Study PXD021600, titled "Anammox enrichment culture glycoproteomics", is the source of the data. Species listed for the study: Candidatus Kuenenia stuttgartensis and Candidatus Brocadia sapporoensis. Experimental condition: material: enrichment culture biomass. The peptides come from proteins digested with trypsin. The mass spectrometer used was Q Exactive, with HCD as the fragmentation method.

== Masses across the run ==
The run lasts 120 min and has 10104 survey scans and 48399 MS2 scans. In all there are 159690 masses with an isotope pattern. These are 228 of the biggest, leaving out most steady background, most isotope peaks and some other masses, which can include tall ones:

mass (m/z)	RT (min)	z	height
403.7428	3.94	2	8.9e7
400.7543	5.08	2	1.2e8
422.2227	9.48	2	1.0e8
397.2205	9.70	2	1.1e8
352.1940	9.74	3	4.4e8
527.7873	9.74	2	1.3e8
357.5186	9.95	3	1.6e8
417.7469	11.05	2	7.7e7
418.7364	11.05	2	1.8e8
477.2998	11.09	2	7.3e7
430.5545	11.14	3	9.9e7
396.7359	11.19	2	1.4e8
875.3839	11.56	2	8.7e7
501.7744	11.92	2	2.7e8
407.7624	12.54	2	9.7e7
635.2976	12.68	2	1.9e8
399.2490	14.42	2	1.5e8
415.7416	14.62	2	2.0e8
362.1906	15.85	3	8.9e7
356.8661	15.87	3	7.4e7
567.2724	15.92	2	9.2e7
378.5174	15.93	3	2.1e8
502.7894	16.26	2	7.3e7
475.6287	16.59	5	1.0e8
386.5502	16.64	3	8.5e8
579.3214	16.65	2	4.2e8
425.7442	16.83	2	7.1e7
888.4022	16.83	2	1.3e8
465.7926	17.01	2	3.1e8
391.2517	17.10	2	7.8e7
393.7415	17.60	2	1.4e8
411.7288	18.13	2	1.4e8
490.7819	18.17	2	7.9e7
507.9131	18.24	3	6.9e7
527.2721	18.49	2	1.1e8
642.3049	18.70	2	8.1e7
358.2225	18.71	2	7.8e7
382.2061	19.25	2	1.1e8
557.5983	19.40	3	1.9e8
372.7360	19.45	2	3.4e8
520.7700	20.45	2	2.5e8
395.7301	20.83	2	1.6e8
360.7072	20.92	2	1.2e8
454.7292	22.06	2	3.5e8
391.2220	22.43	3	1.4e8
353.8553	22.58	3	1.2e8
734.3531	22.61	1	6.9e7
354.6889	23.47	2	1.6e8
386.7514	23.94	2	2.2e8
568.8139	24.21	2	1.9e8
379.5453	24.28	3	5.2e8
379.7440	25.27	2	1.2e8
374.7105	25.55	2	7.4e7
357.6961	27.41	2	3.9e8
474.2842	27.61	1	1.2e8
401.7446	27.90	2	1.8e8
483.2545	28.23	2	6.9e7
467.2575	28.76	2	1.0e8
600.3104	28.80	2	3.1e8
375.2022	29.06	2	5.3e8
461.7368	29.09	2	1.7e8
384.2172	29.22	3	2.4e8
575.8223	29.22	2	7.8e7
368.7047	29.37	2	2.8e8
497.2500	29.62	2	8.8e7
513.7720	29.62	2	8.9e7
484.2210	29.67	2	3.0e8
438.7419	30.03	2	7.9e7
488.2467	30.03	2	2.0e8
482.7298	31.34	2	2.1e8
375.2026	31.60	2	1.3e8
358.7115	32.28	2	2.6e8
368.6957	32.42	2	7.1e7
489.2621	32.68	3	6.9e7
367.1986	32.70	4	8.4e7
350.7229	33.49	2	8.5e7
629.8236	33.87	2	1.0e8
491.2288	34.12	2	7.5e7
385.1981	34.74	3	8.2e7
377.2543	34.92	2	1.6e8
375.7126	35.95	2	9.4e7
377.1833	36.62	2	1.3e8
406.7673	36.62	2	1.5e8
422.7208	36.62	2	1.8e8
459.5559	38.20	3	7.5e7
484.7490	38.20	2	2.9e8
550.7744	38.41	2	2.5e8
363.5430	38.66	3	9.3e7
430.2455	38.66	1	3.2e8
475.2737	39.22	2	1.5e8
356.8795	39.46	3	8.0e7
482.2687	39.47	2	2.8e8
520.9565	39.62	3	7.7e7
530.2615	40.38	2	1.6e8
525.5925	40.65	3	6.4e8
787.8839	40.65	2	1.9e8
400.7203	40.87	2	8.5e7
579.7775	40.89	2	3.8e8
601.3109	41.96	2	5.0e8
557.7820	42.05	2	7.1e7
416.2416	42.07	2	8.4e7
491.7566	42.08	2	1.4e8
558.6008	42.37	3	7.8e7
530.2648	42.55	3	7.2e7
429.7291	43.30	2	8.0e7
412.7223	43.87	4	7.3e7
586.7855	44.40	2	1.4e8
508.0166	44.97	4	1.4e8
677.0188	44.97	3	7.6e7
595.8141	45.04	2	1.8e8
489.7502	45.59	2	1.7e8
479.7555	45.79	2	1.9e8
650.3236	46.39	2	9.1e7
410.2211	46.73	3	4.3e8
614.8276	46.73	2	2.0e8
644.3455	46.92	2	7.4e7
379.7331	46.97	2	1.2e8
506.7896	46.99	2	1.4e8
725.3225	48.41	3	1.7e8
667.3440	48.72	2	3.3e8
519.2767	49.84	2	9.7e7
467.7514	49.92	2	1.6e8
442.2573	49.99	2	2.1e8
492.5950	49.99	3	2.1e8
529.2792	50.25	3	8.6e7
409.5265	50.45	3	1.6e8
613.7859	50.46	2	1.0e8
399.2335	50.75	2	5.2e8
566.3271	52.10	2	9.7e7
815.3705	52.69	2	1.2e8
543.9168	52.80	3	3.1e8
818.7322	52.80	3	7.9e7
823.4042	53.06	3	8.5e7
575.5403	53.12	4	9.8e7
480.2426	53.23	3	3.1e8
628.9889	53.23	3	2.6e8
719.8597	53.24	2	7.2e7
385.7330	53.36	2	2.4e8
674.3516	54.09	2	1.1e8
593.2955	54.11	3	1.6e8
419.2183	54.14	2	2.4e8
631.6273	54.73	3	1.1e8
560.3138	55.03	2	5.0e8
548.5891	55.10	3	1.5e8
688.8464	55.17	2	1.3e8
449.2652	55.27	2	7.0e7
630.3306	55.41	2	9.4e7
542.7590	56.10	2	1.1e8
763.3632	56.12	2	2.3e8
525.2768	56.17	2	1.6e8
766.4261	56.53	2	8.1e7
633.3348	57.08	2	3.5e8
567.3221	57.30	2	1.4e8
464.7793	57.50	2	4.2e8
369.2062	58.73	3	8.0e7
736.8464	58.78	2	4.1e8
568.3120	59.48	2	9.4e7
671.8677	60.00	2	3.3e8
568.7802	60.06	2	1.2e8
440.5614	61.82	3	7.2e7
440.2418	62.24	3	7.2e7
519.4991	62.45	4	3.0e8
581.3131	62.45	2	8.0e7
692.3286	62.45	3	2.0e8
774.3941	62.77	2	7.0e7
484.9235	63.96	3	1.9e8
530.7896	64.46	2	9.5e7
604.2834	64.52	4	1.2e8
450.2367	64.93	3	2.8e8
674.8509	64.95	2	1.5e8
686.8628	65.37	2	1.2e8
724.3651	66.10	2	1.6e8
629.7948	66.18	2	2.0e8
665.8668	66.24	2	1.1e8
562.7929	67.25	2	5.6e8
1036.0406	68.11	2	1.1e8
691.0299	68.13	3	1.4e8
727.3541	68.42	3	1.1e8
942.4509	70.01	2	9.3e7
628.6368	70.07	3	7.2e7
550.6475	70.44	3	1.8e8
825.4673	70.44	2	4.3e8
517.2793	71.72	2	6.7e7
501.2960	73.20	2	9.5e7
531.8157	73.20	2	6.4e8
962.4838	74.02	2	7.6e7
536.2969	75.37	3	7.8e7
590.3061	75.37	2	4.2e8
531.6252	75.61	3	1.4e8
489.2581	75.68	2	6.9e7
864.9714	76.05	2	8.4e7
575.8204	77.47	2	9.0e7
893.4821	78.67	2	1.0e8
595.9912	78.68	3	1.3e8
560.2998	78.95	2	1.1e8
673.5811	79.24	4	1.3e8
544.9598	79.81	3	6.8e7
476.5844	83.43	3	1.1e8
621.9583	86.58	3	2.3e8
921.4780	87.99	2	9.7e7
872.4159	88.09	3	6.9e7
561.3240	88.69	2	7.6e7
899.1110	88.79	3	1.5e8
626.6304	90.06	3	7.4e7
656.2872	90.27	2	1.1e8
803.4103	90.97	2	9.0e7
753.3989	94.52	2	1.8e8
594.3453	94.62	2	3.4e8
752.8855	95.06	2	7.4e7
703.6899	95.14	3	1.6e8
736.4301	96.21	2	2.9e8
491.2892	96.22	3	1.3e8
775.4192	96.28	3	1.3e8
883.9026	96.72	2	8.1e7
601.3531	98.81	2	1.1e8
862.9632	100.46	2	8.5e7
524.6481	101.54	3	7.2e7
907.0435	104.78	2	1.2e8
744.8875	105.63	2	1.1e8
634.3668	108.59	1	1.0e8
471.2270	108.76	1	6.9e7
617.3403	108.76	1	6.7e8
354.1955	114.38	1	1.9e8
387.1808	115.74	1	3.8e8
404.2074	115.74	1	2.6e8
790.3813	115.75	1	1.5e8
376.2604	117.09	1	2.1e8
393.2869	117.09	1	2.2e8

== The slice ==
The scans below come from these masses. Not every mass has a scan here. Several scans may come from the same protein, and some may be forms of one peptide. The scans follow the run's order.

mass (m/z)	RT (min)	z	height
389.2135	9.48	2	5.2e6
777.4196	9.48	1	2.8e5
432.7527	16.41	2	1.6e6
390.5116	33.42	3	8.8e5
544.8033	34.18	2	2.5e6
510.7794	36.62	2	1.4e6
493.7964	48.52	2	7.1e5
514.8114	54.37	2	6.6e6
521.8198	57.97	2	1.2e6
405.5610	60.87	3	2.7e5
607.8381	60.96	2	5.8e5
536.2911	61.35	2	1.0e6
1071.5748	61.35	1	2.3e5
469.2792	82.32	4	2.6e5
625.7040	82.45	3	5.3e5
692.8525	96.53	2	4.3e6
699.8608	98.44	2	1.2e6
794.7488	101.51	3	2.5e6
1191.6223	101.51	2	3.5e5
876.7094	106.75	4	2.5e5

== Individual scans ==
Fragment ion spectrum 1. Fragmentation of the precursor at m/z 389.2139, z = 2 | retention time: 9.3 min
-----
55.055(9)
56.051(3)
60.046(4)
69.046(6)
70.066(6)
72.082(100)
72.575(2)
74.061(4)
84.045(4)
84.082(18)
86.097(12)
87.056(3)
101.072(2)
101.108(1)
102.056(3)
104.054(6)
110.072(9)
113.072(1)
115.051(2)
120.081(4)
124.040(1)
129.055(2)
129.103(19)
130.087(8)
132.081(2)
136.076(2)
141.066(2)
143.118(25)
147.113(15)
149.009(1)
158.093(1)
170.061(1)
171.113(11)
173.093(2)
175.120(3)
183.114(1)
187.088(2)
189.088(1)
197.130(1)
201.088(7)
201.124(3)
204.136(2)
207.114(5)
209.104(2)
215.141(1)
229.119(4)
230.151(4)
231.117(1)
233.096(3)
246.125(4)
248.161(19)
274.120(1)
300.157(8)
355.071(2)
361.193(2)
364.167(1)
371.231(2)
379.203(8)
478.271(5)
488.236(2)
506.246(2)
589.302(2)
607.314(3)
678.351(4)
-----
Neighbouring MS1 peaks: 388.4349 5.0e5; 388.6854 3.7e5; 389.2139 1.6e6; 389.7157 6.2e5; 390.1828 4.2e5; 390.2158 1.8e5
Candidates, best first:
#1 VAEVMTK: confident, 99%
Source protein: CBS domain-containing protein (KsCSTR_19410, A0A2C9CBW4, Kuenenia stuttgartiensis)
Peak assignments:
72.082	imm V
74.061	imm T
84.045	imm E-18
84.082	imm K-17
101.108	imm K
102.056	imm E
104.054	imm M
129.103	y1-18
130.087	y1-17
143.118	a2
147.113	y1
171.113	b2
173.093	int. AE-28
201.088	int. AE
201.124	int. EV-28
229.119	int. EV
230.151	y2-18
231.117	int. VM
233.096	int. MT
248.161	y2
300.157	b3
361.193	y3-18
379.203	y3
478.271	y4
589.302	y5-18
607.314	y5
678.351	y6

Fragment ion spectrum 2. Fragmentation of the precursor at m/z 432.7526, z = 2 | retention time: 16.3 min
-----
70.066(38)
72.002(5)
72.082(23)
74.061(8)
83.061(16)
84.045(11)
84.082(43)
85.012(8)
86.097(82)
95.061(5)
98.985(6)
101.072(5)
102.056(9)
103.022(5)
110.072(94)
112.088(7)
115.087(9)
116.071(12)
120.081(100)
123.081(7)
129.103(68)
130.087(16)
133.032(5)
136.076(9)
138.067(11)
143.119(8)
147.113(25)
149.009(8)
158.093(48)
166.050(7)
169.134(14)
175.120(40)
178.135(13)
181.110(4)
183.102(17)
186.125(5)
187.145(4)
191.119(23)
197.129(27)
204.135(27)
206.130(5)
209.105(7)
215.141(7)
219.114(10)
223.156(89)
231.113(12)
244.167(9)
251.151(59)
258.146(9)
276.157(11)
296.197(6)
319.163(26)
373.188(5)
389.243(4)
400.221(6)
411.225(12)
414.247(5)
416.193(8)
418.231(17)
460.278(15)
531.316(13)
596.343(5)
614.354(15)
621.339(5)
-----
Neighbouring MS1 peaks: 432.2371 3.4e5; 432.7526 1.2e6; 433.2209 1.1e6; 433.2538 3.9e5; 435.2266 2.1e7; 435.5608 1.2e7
Candidates, best first:
#1 HLPVVN[+0.9840]GK: confident, 99%
Source protein: CBS domain-containing protein (KsCSTR_19410, A0A2C9CBW4, Kuenenia stuttgartiensis)
Peak assignments:
70.066	imm P
72.082	imm V
84.082	imm K-17
86.097	imm L/I
110.072	imm H
129.103	y1-18
130.087	y1-17
147.113	y1
169.134	int. PV-28
186.125	y2-18
197.129	int. PV
204.135	y2
223.156	a2
251.151	b2
296.197	int. PVV
319.163	y3
400.221	y4-18
411.225	int. PVVN[+0.9840]
418.231	y4
614.354	y6

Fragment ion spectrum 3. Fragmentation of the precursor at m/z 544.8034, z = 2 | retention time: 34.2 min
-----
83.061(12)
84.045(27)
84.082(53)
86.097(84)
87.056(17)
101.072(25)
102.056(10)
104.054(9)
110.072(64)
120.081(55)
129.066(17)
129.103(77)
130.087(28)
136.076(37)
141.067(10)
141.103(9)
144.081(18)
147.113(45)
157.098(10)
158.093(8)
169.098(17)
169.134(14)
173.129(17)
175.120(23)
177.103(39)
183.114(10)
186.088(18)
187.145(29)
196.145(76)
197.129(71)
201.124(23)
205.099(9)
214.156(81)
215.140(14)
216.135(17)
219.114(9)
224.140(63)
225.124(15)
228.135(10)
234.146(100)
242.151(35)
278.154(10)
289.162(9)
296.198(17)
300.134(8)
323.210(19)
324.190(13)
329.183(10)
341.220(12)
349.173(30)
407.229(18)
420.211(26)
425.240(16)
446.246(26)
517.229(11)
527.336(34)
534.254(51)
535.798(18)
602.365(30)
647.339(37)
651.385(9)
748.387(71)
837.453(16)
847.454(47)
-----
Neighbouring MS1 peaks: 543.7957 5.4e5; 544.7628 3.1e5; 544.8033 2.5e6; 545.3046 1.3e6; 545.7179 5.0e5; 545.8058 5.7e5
Candidates, best first:
#1 QLVTLNADSK: confident, 99%
Source protein: CBS domain-containing protein (KsCSTR_19410, A0A2C9CBW4, Kuenenia stuttgartiensis)
Peak assignments:
84.045	imm Q-17
84.082	imm K-17
86.097	imm L/I
87.056	imm N
101.072	a1
129.103	y1-18
130.087	y1-17
147.113	y1
158.093	int. NA-28
173.129	int. VT-28
183.114	int. VT-18
186.088	int. NA
187.145	int. TL-28
197.129	int. TL-18
201.124	int. VT
214.156	a2
215.140	int. TL
216.135	y2-18
224.140	b2-18
225.124	b2-17
228.135	int. LN
234.146	y2
242.151	b2
323.210	b3-18
324.190	b3-17
329.183	int. TLN
341.220	b3
349.173	y3
420.211	y4
425.240	b4-17
517.229	y5-17
534.254	y5
535.798	parent-18^2
647.339	y6
651.385	b6-18
748.387	y7
837.453	b8-18
847.454	y8

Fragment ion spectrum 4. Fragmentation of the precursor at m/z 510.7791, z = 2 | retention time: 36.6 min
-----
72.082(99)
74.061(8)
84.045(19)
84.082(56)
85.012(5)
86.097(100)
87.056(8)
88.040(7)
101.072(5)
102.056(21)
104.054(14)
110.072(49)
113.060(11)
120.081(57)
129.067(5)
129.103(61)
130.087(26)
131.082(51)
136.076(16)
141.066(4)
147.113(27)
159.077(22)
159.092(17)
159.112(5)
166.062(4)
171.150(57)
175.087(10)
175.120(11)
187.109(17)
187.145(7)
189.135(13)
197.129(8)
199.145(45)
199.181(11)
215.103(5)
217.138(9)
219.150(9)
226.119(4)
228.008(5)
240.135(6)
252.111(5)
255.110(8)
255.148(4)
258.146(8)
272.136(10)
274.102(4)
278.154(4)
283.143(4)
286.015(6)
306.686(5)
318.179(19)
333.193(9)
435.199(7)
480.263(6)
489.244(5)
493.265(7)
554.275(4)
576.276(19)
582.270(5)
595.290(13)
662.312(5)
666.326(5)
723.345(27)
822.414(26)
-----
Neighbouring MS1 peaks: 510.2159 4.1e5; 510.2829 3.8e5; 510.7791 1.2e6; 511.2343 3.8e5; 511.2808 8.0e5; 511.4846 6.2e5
Candidates, best first:
#1 VVVFSGNER[+14.0157]: tentative, 50%
#2 VVVFSGNE[+14.0157]R: tentative, 40%
Source protein: Heme-binding protein (KsCSTR_37790, Q1Q647, Kuenenia stuttgartiensis)
Peak assignments for the first candidate:
72.082	imm V
84.045	imm E-18
87.056	imm N
102.056	imm E
120.081	imm F
171.150	a2
189.135	y1
199.145	b2
318.179	y2
489.244	y4
576.276	y5
723.345	y6
822.414	y7

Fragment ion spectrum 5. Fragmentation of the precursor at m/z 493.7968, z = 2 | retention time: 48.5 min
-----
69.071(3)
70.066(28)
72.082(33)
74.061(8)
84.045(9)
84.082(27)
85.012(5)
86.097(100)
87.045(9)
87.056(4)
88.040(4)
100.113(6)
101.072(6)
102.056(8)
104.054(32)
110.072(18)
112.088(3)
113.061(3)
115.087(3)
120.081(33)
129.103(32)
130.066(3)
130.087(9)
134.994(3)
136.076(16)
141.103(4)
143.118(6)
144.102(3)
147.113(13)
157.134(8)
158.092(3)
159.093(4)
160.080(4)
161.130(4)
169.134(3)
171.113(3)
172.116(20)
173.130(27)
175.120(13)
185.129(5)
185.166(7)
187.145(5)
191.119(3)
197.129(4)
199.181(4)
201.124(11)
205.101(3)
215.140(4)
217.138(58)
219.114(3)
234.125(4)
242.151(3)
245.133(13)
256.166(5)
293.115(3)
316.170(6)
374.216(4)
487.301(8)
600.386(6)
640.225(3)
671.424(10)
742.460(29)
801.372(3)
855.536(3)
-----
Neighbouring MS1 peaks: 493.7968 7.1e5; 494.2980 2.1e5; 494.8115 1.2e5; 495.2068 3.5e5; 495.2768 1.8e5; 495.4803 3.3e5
Candidates, best first:
#1 MIAAIIQAR: confident, 99%
Source protein: Similar to 3-deoxy-manno-octulosonate cytidylyltransferase (kdsB, Q1PVX5, Kuenenia stuttgartiensis)
Peak assignments:
84.045	imm Q-17
86.097	imm L/I
101.072	imm Q
104.054	imm M
112.088	imm R-17
158.092	y1-17
175.120	y1
217.138	a2
245.133	b2
256.166	int. IAA
316.170	b3
374.216	y3
487.301	y4
600.386	y5
671.424	y6
742.460	y7

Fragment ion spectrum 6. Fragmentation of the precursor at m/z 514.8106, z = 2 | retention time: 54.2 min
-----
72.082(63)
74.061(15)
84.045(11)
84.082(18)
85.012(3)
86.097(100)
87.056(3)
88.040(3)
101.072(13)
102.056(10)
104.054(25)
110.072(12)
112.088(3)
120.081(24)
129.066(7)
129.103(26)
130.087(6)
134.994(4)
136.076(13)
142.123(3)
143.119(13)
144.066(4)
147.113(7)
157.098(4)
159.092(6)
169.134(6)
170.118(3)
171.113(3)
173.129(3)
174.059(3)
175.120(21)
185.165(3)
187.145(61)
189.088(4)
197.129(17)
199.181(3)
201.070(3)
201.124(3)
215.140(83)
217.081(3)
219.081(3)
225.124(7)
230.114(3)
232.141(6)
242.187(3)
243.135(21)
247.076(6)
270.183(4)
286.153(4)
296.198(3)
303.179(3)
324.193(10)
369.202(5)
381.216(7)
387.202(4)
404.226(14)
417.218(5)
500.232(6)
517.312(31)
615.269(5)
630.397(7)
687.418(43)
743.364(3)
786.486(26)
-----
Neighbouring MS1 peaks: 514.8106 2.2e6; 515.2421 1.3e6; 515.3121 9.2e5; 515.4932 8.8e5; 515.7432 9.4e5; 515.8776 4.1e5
Candidates, best first:
#1 EIVGILTQR: confident, 99%
Source protein: CBS domain-containing protein (KsCSTR_19410, A0A2C9CBW4, Kuenenia stuttgartiensis)
Peak assignments:
72.082	imm V
74.061	imm T
84.045	imm E-18
86.097	imm L/I
101.072	imm Q
102.056	a1
112.088	imm R-17
129.103	int. VG-28
143.119	int. GI-28
157.098	int. VG
171.113	int. GI
175.120	y1
215.140	a2
225.124	b2-18
230.114	int. TQ
243.135	b2
270.183	int. IVG
286.153	y2-17
303.179	y2
324.193	b3-18
381.216	b4-18
387.202	y3-17
404.226	y3
517.312	y4
630.397	y5
687.418	y6
786.486	y7

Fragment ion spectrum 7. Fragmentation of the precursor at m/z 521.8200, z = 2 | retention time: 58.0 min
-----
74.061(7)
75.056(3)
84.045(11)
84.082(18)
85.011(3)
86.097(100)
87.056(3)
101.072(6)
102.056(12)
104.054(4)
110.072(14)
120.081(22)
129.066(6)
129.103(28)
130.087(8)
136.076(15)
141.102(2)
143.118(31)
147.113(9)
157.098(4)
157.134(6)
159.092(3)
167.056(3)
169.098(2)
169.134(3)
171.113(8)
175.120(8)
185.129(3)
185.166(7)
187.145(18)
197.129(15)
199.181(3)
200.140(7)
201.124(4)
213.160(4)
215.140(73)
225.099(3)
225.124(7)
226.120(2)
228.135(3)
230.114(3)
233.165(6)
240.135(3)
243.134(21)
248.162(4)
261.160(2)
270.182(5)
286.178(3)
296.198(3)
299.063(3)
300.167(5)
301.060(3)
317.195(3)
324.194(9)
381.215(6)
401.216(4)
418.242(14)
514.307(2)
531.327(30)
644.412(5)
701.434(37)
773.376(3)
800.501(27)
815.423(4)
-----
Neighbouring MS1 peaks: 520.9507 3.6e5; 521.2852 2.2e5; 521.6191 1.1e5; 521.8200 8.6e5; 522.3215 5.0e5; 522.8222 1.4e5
Compared with scan 6, the neutral mass is about 14.02 Da heavier. Shared peaks include that scan's b2. Moved by the same mass: that scan's y2 to 317.195, y3 to 418.242, y4 to 531.327, y5 to 644.412, y6 to 701.434.
Candidates, best first:
#1 EIVGILTQR[+14.0157]: tentative, 50%
Source protein: CBS domain-containing protein (KsCSTR_19410, A0A2C9CBW4, Kuenenia stuttgartiensis), if the peptide is right
Peak assignments:
74.061	imm T
84.045	imm E-18
86.097	imm L/I
101.072	imm Q
102.056	a1
129.103	int. VG-28
143.118	int. GI-28
157.098	int. VG
171.113	int. GI
185.166	int. IV-28
213.160	int. IV
215.140	a2
225.124	b2-18
230.114	int. TQ
243.134	b2
270.182	int. IVG
300.167	y2-17
317.195	y2
324.194	b3-18
381.215	b4-18
401.216	y3-17
418.242	y3
531.327	y4
644.412	y5
701.434	y6
800.501	y7

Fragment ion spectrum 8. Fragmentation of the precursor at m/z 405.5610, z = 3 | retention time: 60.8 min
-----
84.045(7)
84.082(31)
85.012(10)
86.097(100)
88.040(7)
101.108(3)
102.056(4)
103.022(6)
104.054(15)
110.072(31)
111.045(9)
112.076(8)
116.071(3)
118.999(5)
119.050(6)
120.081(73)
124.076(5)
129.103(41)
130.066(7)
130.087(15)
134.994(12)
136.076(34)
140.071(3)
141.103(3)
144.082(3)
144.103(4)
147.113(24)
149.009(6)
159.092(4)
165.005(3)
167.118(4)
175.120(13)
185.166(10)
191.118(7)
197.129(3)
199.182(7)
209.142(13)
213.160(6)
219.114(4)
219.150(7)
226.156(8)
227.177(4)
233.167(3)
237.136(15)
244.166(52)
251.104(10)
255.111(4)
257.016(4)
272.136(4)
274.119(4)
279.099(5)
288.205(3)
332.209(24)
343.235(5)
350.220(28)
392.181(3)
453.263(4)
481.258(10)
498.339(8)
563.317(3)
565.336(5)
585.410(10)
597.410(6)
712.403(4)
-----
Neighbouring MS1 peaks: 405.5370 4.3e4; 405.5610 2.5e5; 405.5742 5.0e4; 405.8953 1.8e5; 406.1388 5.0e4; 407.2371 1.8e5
Candidates, best first:
#1 HVLMLDYVPK: confident, 99%
Source protein: Heme-binding protein (KsCSTR_37790, Q1Q647, Kuenenia stuttgartiensis)
Peak assignments:
84.082	imm K-17
86.097	imm L/I
88.040	imm D
101.108	imm K
104.054	imm M
110.072	imm H
129.103	y1-18
130.087	y1-17
136.076	imm Y
147.113	y1
185.166	int. VL-28
197.129	int. VP
209.142	a2
213.160	int. VL
226.156	y2-18
237.136	b2
244.166	y2
251.104	int. DY-28
279.099	int. DY
332.209	b3-18
343.235	y3
350.220	b3
392.181	int. LDY
453.263	a4
481.258	b4

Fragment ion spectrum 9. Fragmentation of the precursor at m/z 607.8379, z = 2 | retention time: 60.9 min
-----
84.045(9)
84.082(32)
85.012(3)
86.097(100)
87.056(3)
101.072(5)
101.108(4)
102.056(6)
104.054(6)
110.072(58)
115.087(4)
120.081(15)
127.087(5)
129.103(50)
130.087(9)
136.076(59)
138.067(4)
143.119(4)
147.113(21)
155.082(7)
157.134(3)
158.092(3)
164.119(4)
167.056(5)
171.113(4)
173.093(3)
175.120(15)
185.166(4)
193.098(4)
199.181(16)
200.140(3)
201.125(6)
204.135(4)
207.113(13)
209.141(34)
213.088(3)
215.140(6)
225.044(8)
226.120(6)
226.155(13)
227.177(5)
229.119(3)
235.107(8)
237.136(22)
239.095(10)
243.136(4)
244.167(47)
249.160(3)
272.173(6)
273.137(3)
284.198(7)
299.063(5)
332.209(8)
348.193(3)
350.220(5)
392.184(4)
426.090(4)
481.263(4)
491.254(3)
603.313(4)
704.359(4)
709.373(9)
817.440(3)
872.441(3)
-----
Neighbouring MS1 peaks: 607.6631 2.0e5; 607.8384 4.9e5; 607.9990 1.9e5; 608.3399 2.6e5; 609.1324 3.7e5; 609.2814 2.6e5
The same neutral mass as scan 8, in a different charge state and at about the same time. The peaks in common include scan 8's b2, b3, b4, y1 and y2.
Candidates, best first:
#1 HVLMLDYVPK: confident, 99%
Source protein: Heme-binding protein (KsCSTR_37790, Q1Q647, Kuenenia stuttgartiensis)
Peak assignments:
84.082	imm K-17
86.097	imm L/I
101.108	imm K
104.054	imm M
110.072	imm H
129.103	y1-18
130.087	y1-17
136.076	imm Y
147.113	y1
201.125	int. LD-28
209.141	a2
226.155	y2-18
229.119	int. LD
237.136	b2
244.167	y2
332.209	b3-18
350.220	b3
392.184	int. LDY
481.263	b4
491.254	int. LDYV
603.313	y5-18
709.373	b6
872.441	b7

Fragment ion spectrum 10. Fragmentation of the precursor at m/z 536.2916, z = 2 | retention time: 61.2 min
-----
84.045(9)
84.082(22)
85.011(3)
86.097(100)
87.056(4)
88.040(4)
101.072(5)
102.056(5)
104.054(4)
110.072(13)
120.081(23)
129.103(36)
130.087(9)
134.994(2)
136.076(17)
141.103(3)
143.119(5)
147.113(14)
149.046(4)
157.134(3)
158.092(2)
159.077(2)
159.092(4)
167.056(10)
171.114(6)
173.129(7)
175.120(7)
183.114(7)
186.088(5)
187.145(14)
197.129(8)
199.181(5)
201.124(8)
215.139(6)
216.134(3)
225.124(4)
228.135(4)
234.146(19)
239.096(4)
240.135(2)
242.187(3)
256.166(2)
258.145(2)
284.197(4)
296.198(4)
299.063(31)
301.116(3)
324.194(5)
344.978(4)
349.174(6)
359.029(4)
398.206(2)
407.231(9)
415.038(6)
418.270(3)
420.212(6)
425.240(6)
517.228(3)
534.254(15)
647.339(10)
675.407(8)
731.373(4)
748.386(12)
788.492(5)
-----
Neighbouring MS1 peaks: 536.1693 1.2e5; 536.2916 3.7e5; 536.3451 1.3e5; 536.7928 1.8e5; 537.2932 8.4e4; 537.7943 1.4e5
Relative to scan 3, the neutral mass is about 17.02 Da lighter. Shared peaks include that scan's y1, y2, y3, y4, y5, y6 and y7. Shifted by that mass: that scan's b2 to 225.124, b3 to 324.194.
Candidates, best first:
#1 [-17.0265]-QLVTLNADSK: confident, 99%
Source protein: CBS domain-containing protein (KsCSTR_19410, A0A2C9CBW4, Kuenenia stuttgartiensis)
Peak assignments:
84.045	a1
84.082	imm K-17
86.097	imm L/I
87.056	imm N
88.040	imm D
101.072	imm Q
129.103	y1-18
130.087	y1-17
147.113	y1
158.092	int. NA-28
173.129	int. VT-28
183.114	int. VT-18
186.088	int. NA
187.145	int. TL-28
197.129	a2
201.124	int. VT
215.139	int. TL
216.134	y2-18
225.124	b2
228.135	int. LN
234.146	y2
296.198	a3
301.116	int. NAD
324.194	b3
349.174	y3
407.231	b4-18
420.212	y4
425.240	b4
517.228	y5-17
534.254	y5
647.339	y6
748.386	y7
Another precursor seems to contribute: IGIIGTVGTIK (2+), giving b2 171.114, b3 284.197, y4 418.270, y7 675.407, y8 788.492

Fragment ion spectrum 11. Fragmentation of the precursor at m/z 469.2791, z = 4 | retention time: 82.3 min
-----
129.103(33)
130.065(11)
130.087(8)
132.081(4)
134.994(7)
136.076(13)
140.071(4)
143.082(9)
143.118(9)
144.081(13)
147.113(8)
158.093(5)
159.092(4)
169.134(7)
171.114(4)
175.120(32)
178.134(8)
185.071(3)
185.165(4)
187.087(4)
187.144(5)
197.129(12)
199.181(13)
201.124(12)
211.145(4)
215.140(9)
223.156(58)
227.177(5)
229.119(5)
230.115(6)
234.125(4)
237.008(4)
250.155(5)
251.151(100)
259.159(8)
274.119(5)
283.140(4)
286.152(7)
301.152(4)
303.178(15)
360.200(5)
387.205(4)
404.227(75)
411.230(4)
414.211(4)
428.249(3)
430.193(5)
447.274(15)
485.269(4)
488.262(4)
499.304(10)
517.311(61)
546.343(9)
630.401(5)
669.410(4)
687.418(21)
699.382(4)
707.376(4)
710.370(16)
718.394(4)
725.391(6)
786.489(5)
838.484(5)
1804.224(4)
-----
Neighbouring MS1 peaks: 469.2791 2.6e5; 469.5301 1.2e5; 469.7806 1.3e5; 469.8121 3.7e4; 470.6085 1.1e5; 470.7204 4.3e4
Compared with scan 6, the neutral mass is about 845.48 Da heavier. The peaks in common include scan 6's y1, y2, y3, y4, y5, y6 and y7.
Candidates, best first:
#1 HLPVVN[+0.9840]GKEIVGILTQR: fairly confident, 95%
Source protein: CBS domain-containing protein (KsCSTR_19410, A0A2C9CBW4, Kuenenia stuttgartiensis)
Peak assignments:
143.118	int. GI-28
158.093	y1-17
169.134	int. PV-28
171.114	int. GI
175.120	y1
187.144	int. LT-28
197.129	int. PV
199.181	int. IL-28
211.145	int. LP
215.140	int. LT
223.156	a2
227.177	int. IL
230.115	int. TQ
250.155	y4-18^2
251.151	b2
259.159	y4^2
286.152	y2-17
301.152	int. N[+0.9840]GK
303.178	y2
387.205	y3-17
404.227	y3
428.249	int. GKEI
430.193	int. N[+0.9840]GKE
447.274	b4
499.304	y4-18
517.311	y4
546.343	b5
630.401	y5
669.410	y6-18
687.418	y6
718.394	b7
786.489	y7

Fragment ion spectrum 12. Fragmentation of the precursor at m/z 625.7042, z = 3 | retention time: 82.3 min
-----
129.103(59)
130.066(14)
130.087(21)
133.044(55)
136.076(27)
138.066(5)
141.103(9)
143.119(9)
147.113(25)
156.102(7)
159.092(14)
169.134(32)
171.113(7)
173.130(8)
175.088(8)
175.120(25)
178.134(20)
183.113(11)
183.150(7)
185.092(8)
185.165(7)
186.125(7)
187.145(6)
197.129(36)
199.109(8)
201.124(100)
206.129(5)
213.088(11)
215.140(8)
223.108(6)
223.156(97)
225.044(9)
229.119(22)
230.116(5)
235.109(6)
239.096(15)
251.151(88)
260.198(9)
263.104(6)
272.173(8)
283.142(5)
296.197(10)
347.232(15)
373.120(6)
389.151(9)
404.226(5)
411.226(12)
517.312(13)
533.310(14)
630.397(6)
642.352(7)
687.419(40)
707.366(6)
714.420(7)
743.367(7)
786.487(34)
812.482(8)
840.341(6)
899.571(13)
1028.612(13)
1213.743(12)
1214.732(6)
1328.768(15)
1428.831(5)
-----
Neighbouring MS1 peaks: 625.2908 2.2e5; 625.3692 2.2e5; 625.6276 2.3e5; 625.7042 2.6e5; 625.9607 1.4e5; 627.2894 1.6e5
Candidates, best first:
#1 HLPVVN[+0.9840]GKEIVGILTQR via the M+1 peak: fairly confident, 90%
Source protein: CBS domain-containing protein (KsCSTR_19410, A0A2C9CBW4, Kuenenia stuttgartiensis)
Peak assignments:
175.120	y1
223.156	a2
251.151	b2
296.197	int. PVV
404.226	y3
411.226	int. PVVN[+0.9840]
517.312	y4
630.397	y5
687.419	y6
714.420	y13^2
786.487	y7
812.482	y15^2
899.571	y8
1028.612	y9
1213.743	y11
1328.768	y12

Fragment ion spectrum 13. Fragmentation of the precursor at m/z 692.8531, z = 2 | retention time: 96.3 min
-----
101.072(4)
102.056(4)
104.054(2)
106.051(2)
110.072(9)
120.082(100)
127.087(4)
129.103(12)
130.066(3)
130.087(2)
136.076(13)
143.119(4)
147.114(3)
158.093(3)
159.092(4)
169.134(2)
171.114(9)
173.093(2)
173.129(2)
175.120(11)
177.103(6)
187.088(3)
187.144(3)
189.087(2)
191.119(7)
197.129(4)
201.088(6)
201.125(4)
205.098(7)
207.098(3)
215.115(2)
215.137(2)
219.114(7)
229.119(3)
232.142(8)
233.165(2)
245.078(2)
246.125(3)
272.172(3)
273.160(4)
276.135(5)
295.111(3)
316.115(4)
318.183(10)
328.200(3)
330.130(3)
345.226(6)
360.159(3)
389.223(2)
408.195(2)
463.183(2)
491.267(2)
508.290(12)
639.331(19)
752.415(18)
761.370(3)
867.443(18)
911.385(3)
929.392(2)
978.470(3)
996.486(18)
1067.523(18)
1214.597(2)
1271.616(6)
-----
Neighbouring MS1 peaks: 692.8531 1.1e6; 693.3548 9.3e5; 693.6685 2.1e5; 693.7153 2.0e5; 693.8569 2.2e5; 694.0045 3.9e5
Candidates, best first:
#1 LGFAEDIMYLGR: confident, 99%
Source protein: CBS domain-containing protein (KsCSTR_19410, A0A2C9CBW4, Kuenenia stuttgartiensis)
Peak assignments:
102.056	imm E
104.054	imm M
120.082	imm F
136.076	imm Y
143.119	a2
158.093	y1-17
171.114	b2
173.093	int. AE-28
175.120	y1
177.103	int. GF-28
191.119	int. FA-28
201.088	int. AE
201.125	int. DI-28
205.098	int. GF
215.115	y2-17
219.114	int. FA
229.119	int. DI
232.142	y2
245.078	int. ED
276.135	int. GFA
295.111	int. MY
316.115	int. AED
318.183	b3
328.200	y3-17
345.226	y3
360.159	int. DIM
389.223	b4
408.195	int. IMY
463.183	int. FAED
491.267	y4-17
508.290	y4
639.331	y5
752.415	y6
867.443	y7
978.470	y8-18
996.486	y8
1067.523	y9
1214.597	y10
1271.616	y11

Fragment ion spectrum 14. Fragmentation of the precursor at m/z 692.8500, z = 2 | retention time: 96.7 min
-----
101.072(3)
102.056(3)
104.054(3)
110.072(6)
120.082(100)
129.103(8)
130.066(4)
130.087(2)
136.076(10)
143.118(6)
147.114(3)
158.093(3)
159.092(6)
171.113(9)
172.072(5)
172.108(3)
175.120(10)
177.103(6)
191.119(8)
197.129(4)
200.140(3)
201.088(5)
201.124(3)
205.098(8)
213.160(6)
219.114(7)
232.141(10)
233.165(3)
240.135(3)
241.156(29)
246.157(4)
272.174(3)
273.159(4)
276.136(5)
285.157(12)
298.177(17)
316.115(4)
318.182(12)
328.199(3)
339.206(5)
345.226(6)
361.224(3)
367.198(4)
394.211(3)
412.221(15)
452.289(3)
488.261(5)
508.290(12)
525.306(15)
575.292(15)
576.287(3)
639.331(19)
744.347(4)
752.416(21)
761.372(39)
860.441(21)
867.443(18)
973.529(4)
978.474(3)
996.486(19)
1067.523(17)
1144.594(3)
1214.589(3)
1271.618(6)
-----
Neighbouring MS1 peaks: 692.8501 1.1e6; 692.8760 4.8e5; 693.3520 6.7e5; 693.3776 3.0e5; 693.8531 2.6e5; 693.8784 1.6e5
Same precursor as scan 13 and at about the same time. The peaks in common include scan 13's y4, y5, y6, y7, y8, y9, y10 and y11.
Candidates, best first:
#1 LGFAEDIMYLGR: fairly confident, 90%
Source protein: CBS domain-containing protein (KsCSTR_19410, A0A2C9CBW4, Kuenenia stuttgartiensis)
Peak assignments:
102.056	imm E
104.054	imm M
120.082	imm F
136.076	imm Y
143.118	a2
158.093	y1-17
171.113	b2
175.120	y1
177.103	int. GF-28
191.119	int. FA-28
201.088	int. AE
205.098	int. GF
219.114	int. FA
232.141	y2
276.136	int. GFA
316.115	int. AED
318.182	b3
328.199	y3-17
345.226	y3
508.290	y4
639.331	y5
752.416	y6
867.443	y7
978.474	y8-18
996.486	y8
1067.523	y9
1214.589	y10
1271.618	y11

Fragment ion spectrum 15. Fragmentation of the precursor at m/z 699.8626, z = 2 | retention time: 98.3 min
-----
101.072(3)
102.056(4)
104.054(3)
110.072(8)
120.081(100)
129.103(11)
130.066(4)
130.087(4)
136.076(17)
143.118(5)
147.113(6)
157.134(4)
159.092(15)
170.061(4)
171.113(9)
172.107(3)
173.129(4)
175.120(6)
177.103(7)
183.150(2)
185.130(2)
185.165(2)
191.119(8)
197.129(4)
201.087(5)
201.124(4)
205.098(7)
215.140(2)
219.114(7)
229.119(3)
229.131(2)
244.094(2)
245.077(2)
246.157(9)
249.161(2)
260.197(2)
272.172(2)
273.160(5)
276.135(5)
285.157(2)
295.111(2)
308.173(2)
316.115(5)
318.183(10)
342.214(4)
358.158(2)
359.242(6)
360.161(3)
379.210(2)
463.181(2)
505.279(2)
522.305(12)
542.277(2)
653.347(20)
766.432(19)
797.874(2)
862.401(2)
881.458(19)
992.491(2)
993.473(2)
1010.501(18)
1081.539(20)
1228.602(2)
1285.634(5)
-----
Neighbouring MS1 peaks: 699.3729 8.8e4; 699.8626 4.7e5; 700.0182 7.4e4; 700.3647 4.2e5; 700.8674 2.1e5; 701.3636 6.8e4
Relative to scan 13, this peptide measures about 14.02 Da heavier. Recurring here: that scan's b2 and b3. Shifted by that mass: that scan's y2 to 246.157, y3 to 359.242, y4 to 522.305, y5 to 653.347, y6 to 766.432.
Candidates, best first:
#1 LGFAEDIMYLGR[+14.0157]: leaning, 70%
Source protein: CBS domain-containing protein (KsCSTR_19410, A0A2C9CBW4, Kuenenia stuttgartiensis), if the peptide is right
Peak assignments:
102.056	imm E
104.054	imm M
120.081	imm F
136.076	imm Y
143.118	a2
171.113	b2
172.107	y1-17
177.103	int. GF-28
191.119	int. FA-28
201.087	int. AE
201.124	int. DI-28
205.098	int. GF
219.114	int. FA
229.119	int. DI
229.131	y2-17
245.077	int. ED
246.157	y2
276.135	int. GFA
295.111	int. MY
316.115	int. AED
318.183	b3
342.214	y3-17
359.242	y3
360.161	int. DIM
463.181	int. FAED
505.279	y4-17
522.305	y4
653.347	y5
766.432	y6
881.458	y7
992.491	y8-18
993.473	y8-17
1010.501	y8
1081.539	y9
1228.602	y10
1285.634	y11

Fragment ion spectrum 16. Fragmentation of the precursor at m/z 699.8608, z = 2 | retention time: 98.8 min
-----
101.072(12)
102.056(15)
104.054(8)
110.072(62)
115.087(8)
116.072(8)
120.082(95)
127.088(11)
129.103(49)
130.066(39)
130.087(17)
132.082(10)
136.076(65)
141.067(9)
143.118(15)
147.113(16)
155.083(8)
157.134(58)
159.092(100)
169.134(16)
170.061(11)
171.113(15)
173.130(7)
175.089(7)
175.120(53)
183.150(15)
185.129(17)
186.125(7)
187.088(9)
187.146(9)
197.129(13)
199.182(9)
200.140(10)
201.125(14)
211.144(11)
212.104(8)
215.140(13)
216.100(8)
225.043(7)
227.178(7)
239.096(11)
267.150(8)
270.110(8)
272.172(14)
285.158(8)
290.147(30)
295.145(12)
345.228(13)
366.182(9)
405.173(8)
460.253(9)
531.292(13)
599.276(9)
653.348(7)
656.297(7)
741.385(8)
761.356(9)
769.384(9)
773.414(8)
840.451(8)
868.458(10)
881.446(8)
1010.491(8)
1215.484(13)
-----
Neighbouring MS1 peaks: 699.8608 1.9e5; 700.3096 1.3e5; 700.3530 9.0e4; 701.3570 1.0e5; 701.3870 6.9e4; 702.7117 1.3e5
Candidates, best first: no confident match

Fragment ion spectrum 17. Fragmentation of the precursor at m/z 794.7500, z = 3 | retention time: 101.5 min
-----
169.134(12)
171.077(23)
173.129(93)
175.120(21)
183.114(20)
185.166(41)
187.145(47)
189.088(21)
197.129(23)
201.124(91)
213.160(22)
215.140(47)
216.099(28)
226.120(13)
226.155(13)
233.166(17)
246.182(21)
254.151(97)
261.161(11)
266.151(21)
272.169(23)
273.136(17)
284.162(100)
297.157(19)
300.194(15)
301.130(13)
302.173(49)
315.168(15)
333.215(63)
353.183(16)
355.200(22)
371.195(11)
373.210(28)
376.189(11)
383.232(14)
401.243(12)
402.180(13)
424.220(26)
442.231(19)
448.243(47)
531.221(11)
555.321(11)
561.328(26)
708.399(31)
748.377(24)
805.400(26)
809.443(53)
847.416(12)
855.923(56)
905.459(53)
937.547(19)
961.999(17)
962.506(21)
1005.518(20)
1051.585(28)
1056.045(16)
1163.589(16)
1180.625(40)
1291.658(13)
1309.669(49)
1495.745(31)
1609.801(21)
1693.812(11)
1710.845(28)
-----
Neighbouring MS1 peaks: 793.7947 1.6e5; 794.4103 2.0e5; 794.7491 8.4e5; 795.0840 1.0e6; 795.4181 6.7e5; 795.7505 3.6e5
Candidates, best first:
#1 ASLTSIVTNWEENKTFLDSVK: confident, 99%
Source protein: CBS domain-containing protein (KsCSTR_19410, A0A2C9CBW4, Kuenenia stuttgartiensis)
Peak assignments:
171.077	int. TS-18
173.129	int. SL-28
183.114	int. SL-18
185.166	int. IV-28
187.145	int. LT-28
189.088	int. TS
197.129	int. LT-18
201.124	int. SL
213.160	int. IV
215.140	int. LT
216.099	int. TN
233.166	int. FL-28
246.182	y2
254.151	b3-18
261.161	int. FL
273.136	int. NW-28
284.162	int. SLT-18
297.157	int. VTN-18
300.194	int. SIV
301.130	int. NW
302.173	int. SLT
315.168	int. VTN
333.215	y3
355.200	b4-18
373.210	b4
376.189	int. FLD
401.243	int. TSIV
402.180	int. TNW
442.231	b5-18
448.243	y4
531.221	int. TNWE
555.321	b6-18
561.328	y5
708.399	y6
748.377	y12^2
805.400	y13^2
809.443	y7
847.416	y14-17^2
855.923	y14^2
905.459	y15^2
937.547	y8
961.999	y16^2
962.506	y16^2 M+1
1005.518	y17^2
1051.585	y9
1056.045	y18^2
1163.589	y10-17
1180.625	y10
1291.658	y11-18
1309.669	y11
1495.745	y12
1609.801	y13
1693.812	y14-17
1710.845	y14

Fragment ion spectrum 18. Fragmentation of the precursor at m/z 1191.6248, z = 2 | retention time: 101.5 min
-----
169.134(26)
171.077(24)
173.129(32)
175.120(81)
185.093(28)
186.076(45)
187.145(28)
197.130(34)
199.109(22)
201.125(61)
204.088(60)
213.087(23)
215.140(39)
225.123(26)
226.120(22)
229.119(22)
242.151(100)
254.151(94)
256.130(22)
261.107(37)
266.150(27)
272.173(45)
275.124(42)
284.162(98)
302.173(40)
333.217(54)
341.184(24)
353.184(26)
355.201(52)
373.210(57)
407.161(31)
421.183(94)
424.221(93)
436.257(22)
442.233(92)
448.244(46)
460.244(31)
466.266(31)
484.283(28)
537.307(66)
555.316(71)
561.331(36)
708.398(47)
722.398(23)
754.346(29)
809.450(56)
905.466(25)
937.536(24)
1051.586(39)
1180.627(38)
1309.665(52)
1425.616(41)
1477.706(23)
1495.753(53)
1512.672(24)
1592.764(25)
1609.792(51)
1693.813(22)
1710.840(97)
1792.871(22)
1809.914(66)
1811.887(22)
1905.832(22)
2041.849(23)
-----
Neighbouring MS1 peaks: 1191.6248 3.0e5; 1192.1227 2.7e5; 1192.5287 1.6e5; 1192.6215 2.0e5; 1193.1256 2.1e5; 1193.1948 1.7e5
Same neutral mass as scan 17, in a different charge state and at about the same time. The peaks in common include scan 17's y8, y9, y10, y11, y12, y13, y14 and y15^2.
Candidates, best first:
#1 ASLTSIVTNWEENKTFLDSVK: confident, 99%
Source protein: CBS domain-containing protein (KsCSTR_19410, A0A2C9CBW4, Kuenenia stuttgartiensis)
Peak assignments:
173.129	int. SL-28
187.145	int. LT-28
197.130	int. LT-18
201.125	int. SL
215.140	int. LT
229.119	int. LD
254.151	b3-18
284.162	int. SLT-18
302.173	int. SLT
333.217	y3
355.201	b4-18
373.210	b4
442.233	b5-18
448.244	y4
460.244	b5
555.316	b6-18
561.331	y5
708.398	y6
809.450	y7
905.466	y15^2
937.536	y8
1051.586	y9
1180.627	y10
1309.665	y11
1495.753	y12
1592.764	y13-17
1609.792	y13
1693.813	y14-17
1710.840	y14
1792.871	y15-17
1809.914	y15

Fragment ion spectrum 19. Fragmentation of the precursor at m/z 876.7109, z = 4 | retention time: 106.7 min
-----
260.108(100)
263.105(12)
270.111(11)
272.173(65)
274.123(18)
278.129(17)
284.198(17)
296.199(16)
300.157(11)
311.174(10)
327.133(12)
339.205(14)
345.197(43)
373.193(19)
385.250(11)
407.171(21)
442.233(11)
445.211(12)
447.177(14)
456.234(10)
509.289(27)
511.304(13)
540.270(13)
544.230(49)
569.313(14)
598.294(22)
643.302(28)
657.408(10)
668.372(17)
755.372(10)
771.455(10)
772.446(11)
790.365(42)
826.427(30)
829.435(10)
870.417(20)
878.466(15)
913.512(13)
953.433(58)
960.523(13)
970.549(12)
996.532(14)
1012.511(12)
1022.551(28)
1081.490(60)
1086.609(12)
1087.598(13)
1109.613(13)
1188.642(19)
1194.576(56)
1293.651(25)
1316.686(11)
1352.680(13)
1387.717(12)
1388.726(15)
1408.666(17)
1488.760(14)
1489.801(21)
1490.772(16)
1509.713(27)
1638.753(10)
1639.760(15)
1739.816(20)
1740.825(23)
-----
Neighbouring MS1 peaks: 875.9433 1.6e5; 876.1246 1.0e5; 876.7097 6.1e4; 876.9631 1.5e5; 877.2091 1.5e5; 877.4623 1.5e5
Candidates, best first:
#1 VGCLPVVEDKNTLLGLITETDVLQYFVHECR: confident, 99%
Source protein: CBS domain-containing protein (KsCSTR_19410, A0A2C9CBW4, Kuenenia stuttgartiensis)
Peak assignments:
260.108	b3
274.123	int. GCL
278.129	y2
284.198	int. LLG
296.199	int. PVV
345.197	a4
373.193	b4
407.171	y3
447.177	int. TETD
540.270	int. PVVED
544.230	y4
569.313	b6
643.302	y5
668.372	b7
755.372	y12^2
790.365	y6
870.417	y14^2
953.433	y7
1022.551	b10-18
1081.490	y8
1194.576	y9
1293.651	y10
1408.666	y11
1509.713	y12
1638.753	y13
1639.760	y13 M+1
1739.816	y14
1740.825	y14 M+1

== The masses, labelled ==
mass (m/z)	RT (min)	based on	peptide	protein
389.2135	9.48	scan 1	VAEVMTK	CBS domain-containing protein (A0A2C9CBW4)
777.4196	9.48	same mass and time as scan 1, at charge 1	VAEVMTK	CBS domain-containing protein (A0A2C9CBW4)
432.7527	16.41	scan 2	HLPVVN[+0.9840]GK	CBS domain-containing protein (A0A2C9CBW4)
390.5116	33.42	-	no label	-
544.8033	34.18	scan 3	QLVTLNADSK	CBS domain-containing protein (A0A2C9CBW4)
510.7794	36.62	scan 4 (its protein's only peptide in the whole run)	VVVFSGNER[+14.0157] (site uncertain)	Heme-binding protein (Q1Q647) (rests on one peptide)
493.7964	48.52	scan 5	MIAAIIQAR	kdsB
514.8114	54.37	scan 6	EIVGILTQR	CBS domain-containing protein (A0A2C9CBW4)
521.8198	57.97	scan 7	EIVGILTQR[+14.0157] (uncertain)	CBS domain-containing protein (A0A2C9CBW4), if the peptide is right
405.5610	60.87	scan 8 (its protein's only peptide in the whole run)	HVLMLDYVPK	Heme-binding protein (Q1Q647) (rests on one peptide)
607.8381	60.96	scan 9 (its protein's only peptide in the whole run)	HVLMLDYVPK	Heme-binding protein (Q1Q647) (rests on one peptide)
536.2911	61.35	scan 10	[-17.0265]-QLVTLNADSK	CBS domain-containing protein (A0A2C9CBW4)
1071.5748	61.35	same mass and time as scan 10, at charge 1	[-17.0265]-QLVTLNADSK	CBS domain-containing protein (A0A2C9CBW4)
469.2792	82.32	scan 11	HLPVVN[+0.9840]GKEIVGILTQR	CBS domain-containing protein (A0A2C9CBW4)
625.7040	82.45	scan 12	HLPVVN[+0.9840]GKEIVGILTQR via the M+1 peak	CBS domain-containing protein (A0A2C9CBW4)
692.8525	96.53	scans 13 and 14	LGFAEDIMYLGR	CBS domain-containing protein (A0A2C9CBW4)
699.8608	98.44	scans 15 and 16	LGFAEDIMYLGR[+14.0157] (uncertain)	CBS domain-containing protein (A0A2C9CBW4), if the peptide is right
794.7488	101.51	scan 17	ASLTSIVTNWEENKTFLDSVK	CBS domain-containing protein (A0A2C9CBW4)
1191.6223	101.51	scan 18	ASLTSIVTNWEENKTFLDSVK	CBS domain-containing protein (A0A2C9CBW4)
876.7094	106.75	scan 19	VGCLPVVEDKNTLLGLITETDVLQYFVHECR	CBS domain-containing protein (A0A2C9CBW4)

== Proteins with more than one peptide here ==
- Scans 1, 2, 3, 6, 10, 11, 12, 13, 14, 17, 18 and 19: 8 peptides of CBS domain-containing protein (KsCSTR_19410, A0A2C9CBW4, Kuenenia stuttgartiensis). These scans cover residues 10-31, 34-50, 55-82 and 105-135 of its 138 residues. Scans 7 and 15 may belong here too.
- Scans 4, 8 and 9: 2 peptides of Heme-binding protein (KsCSTR_37790, Q1Q647, Kuenenia stuttgartiensis). These scans cover residues 95-103 and 222-231 of its 280 residues.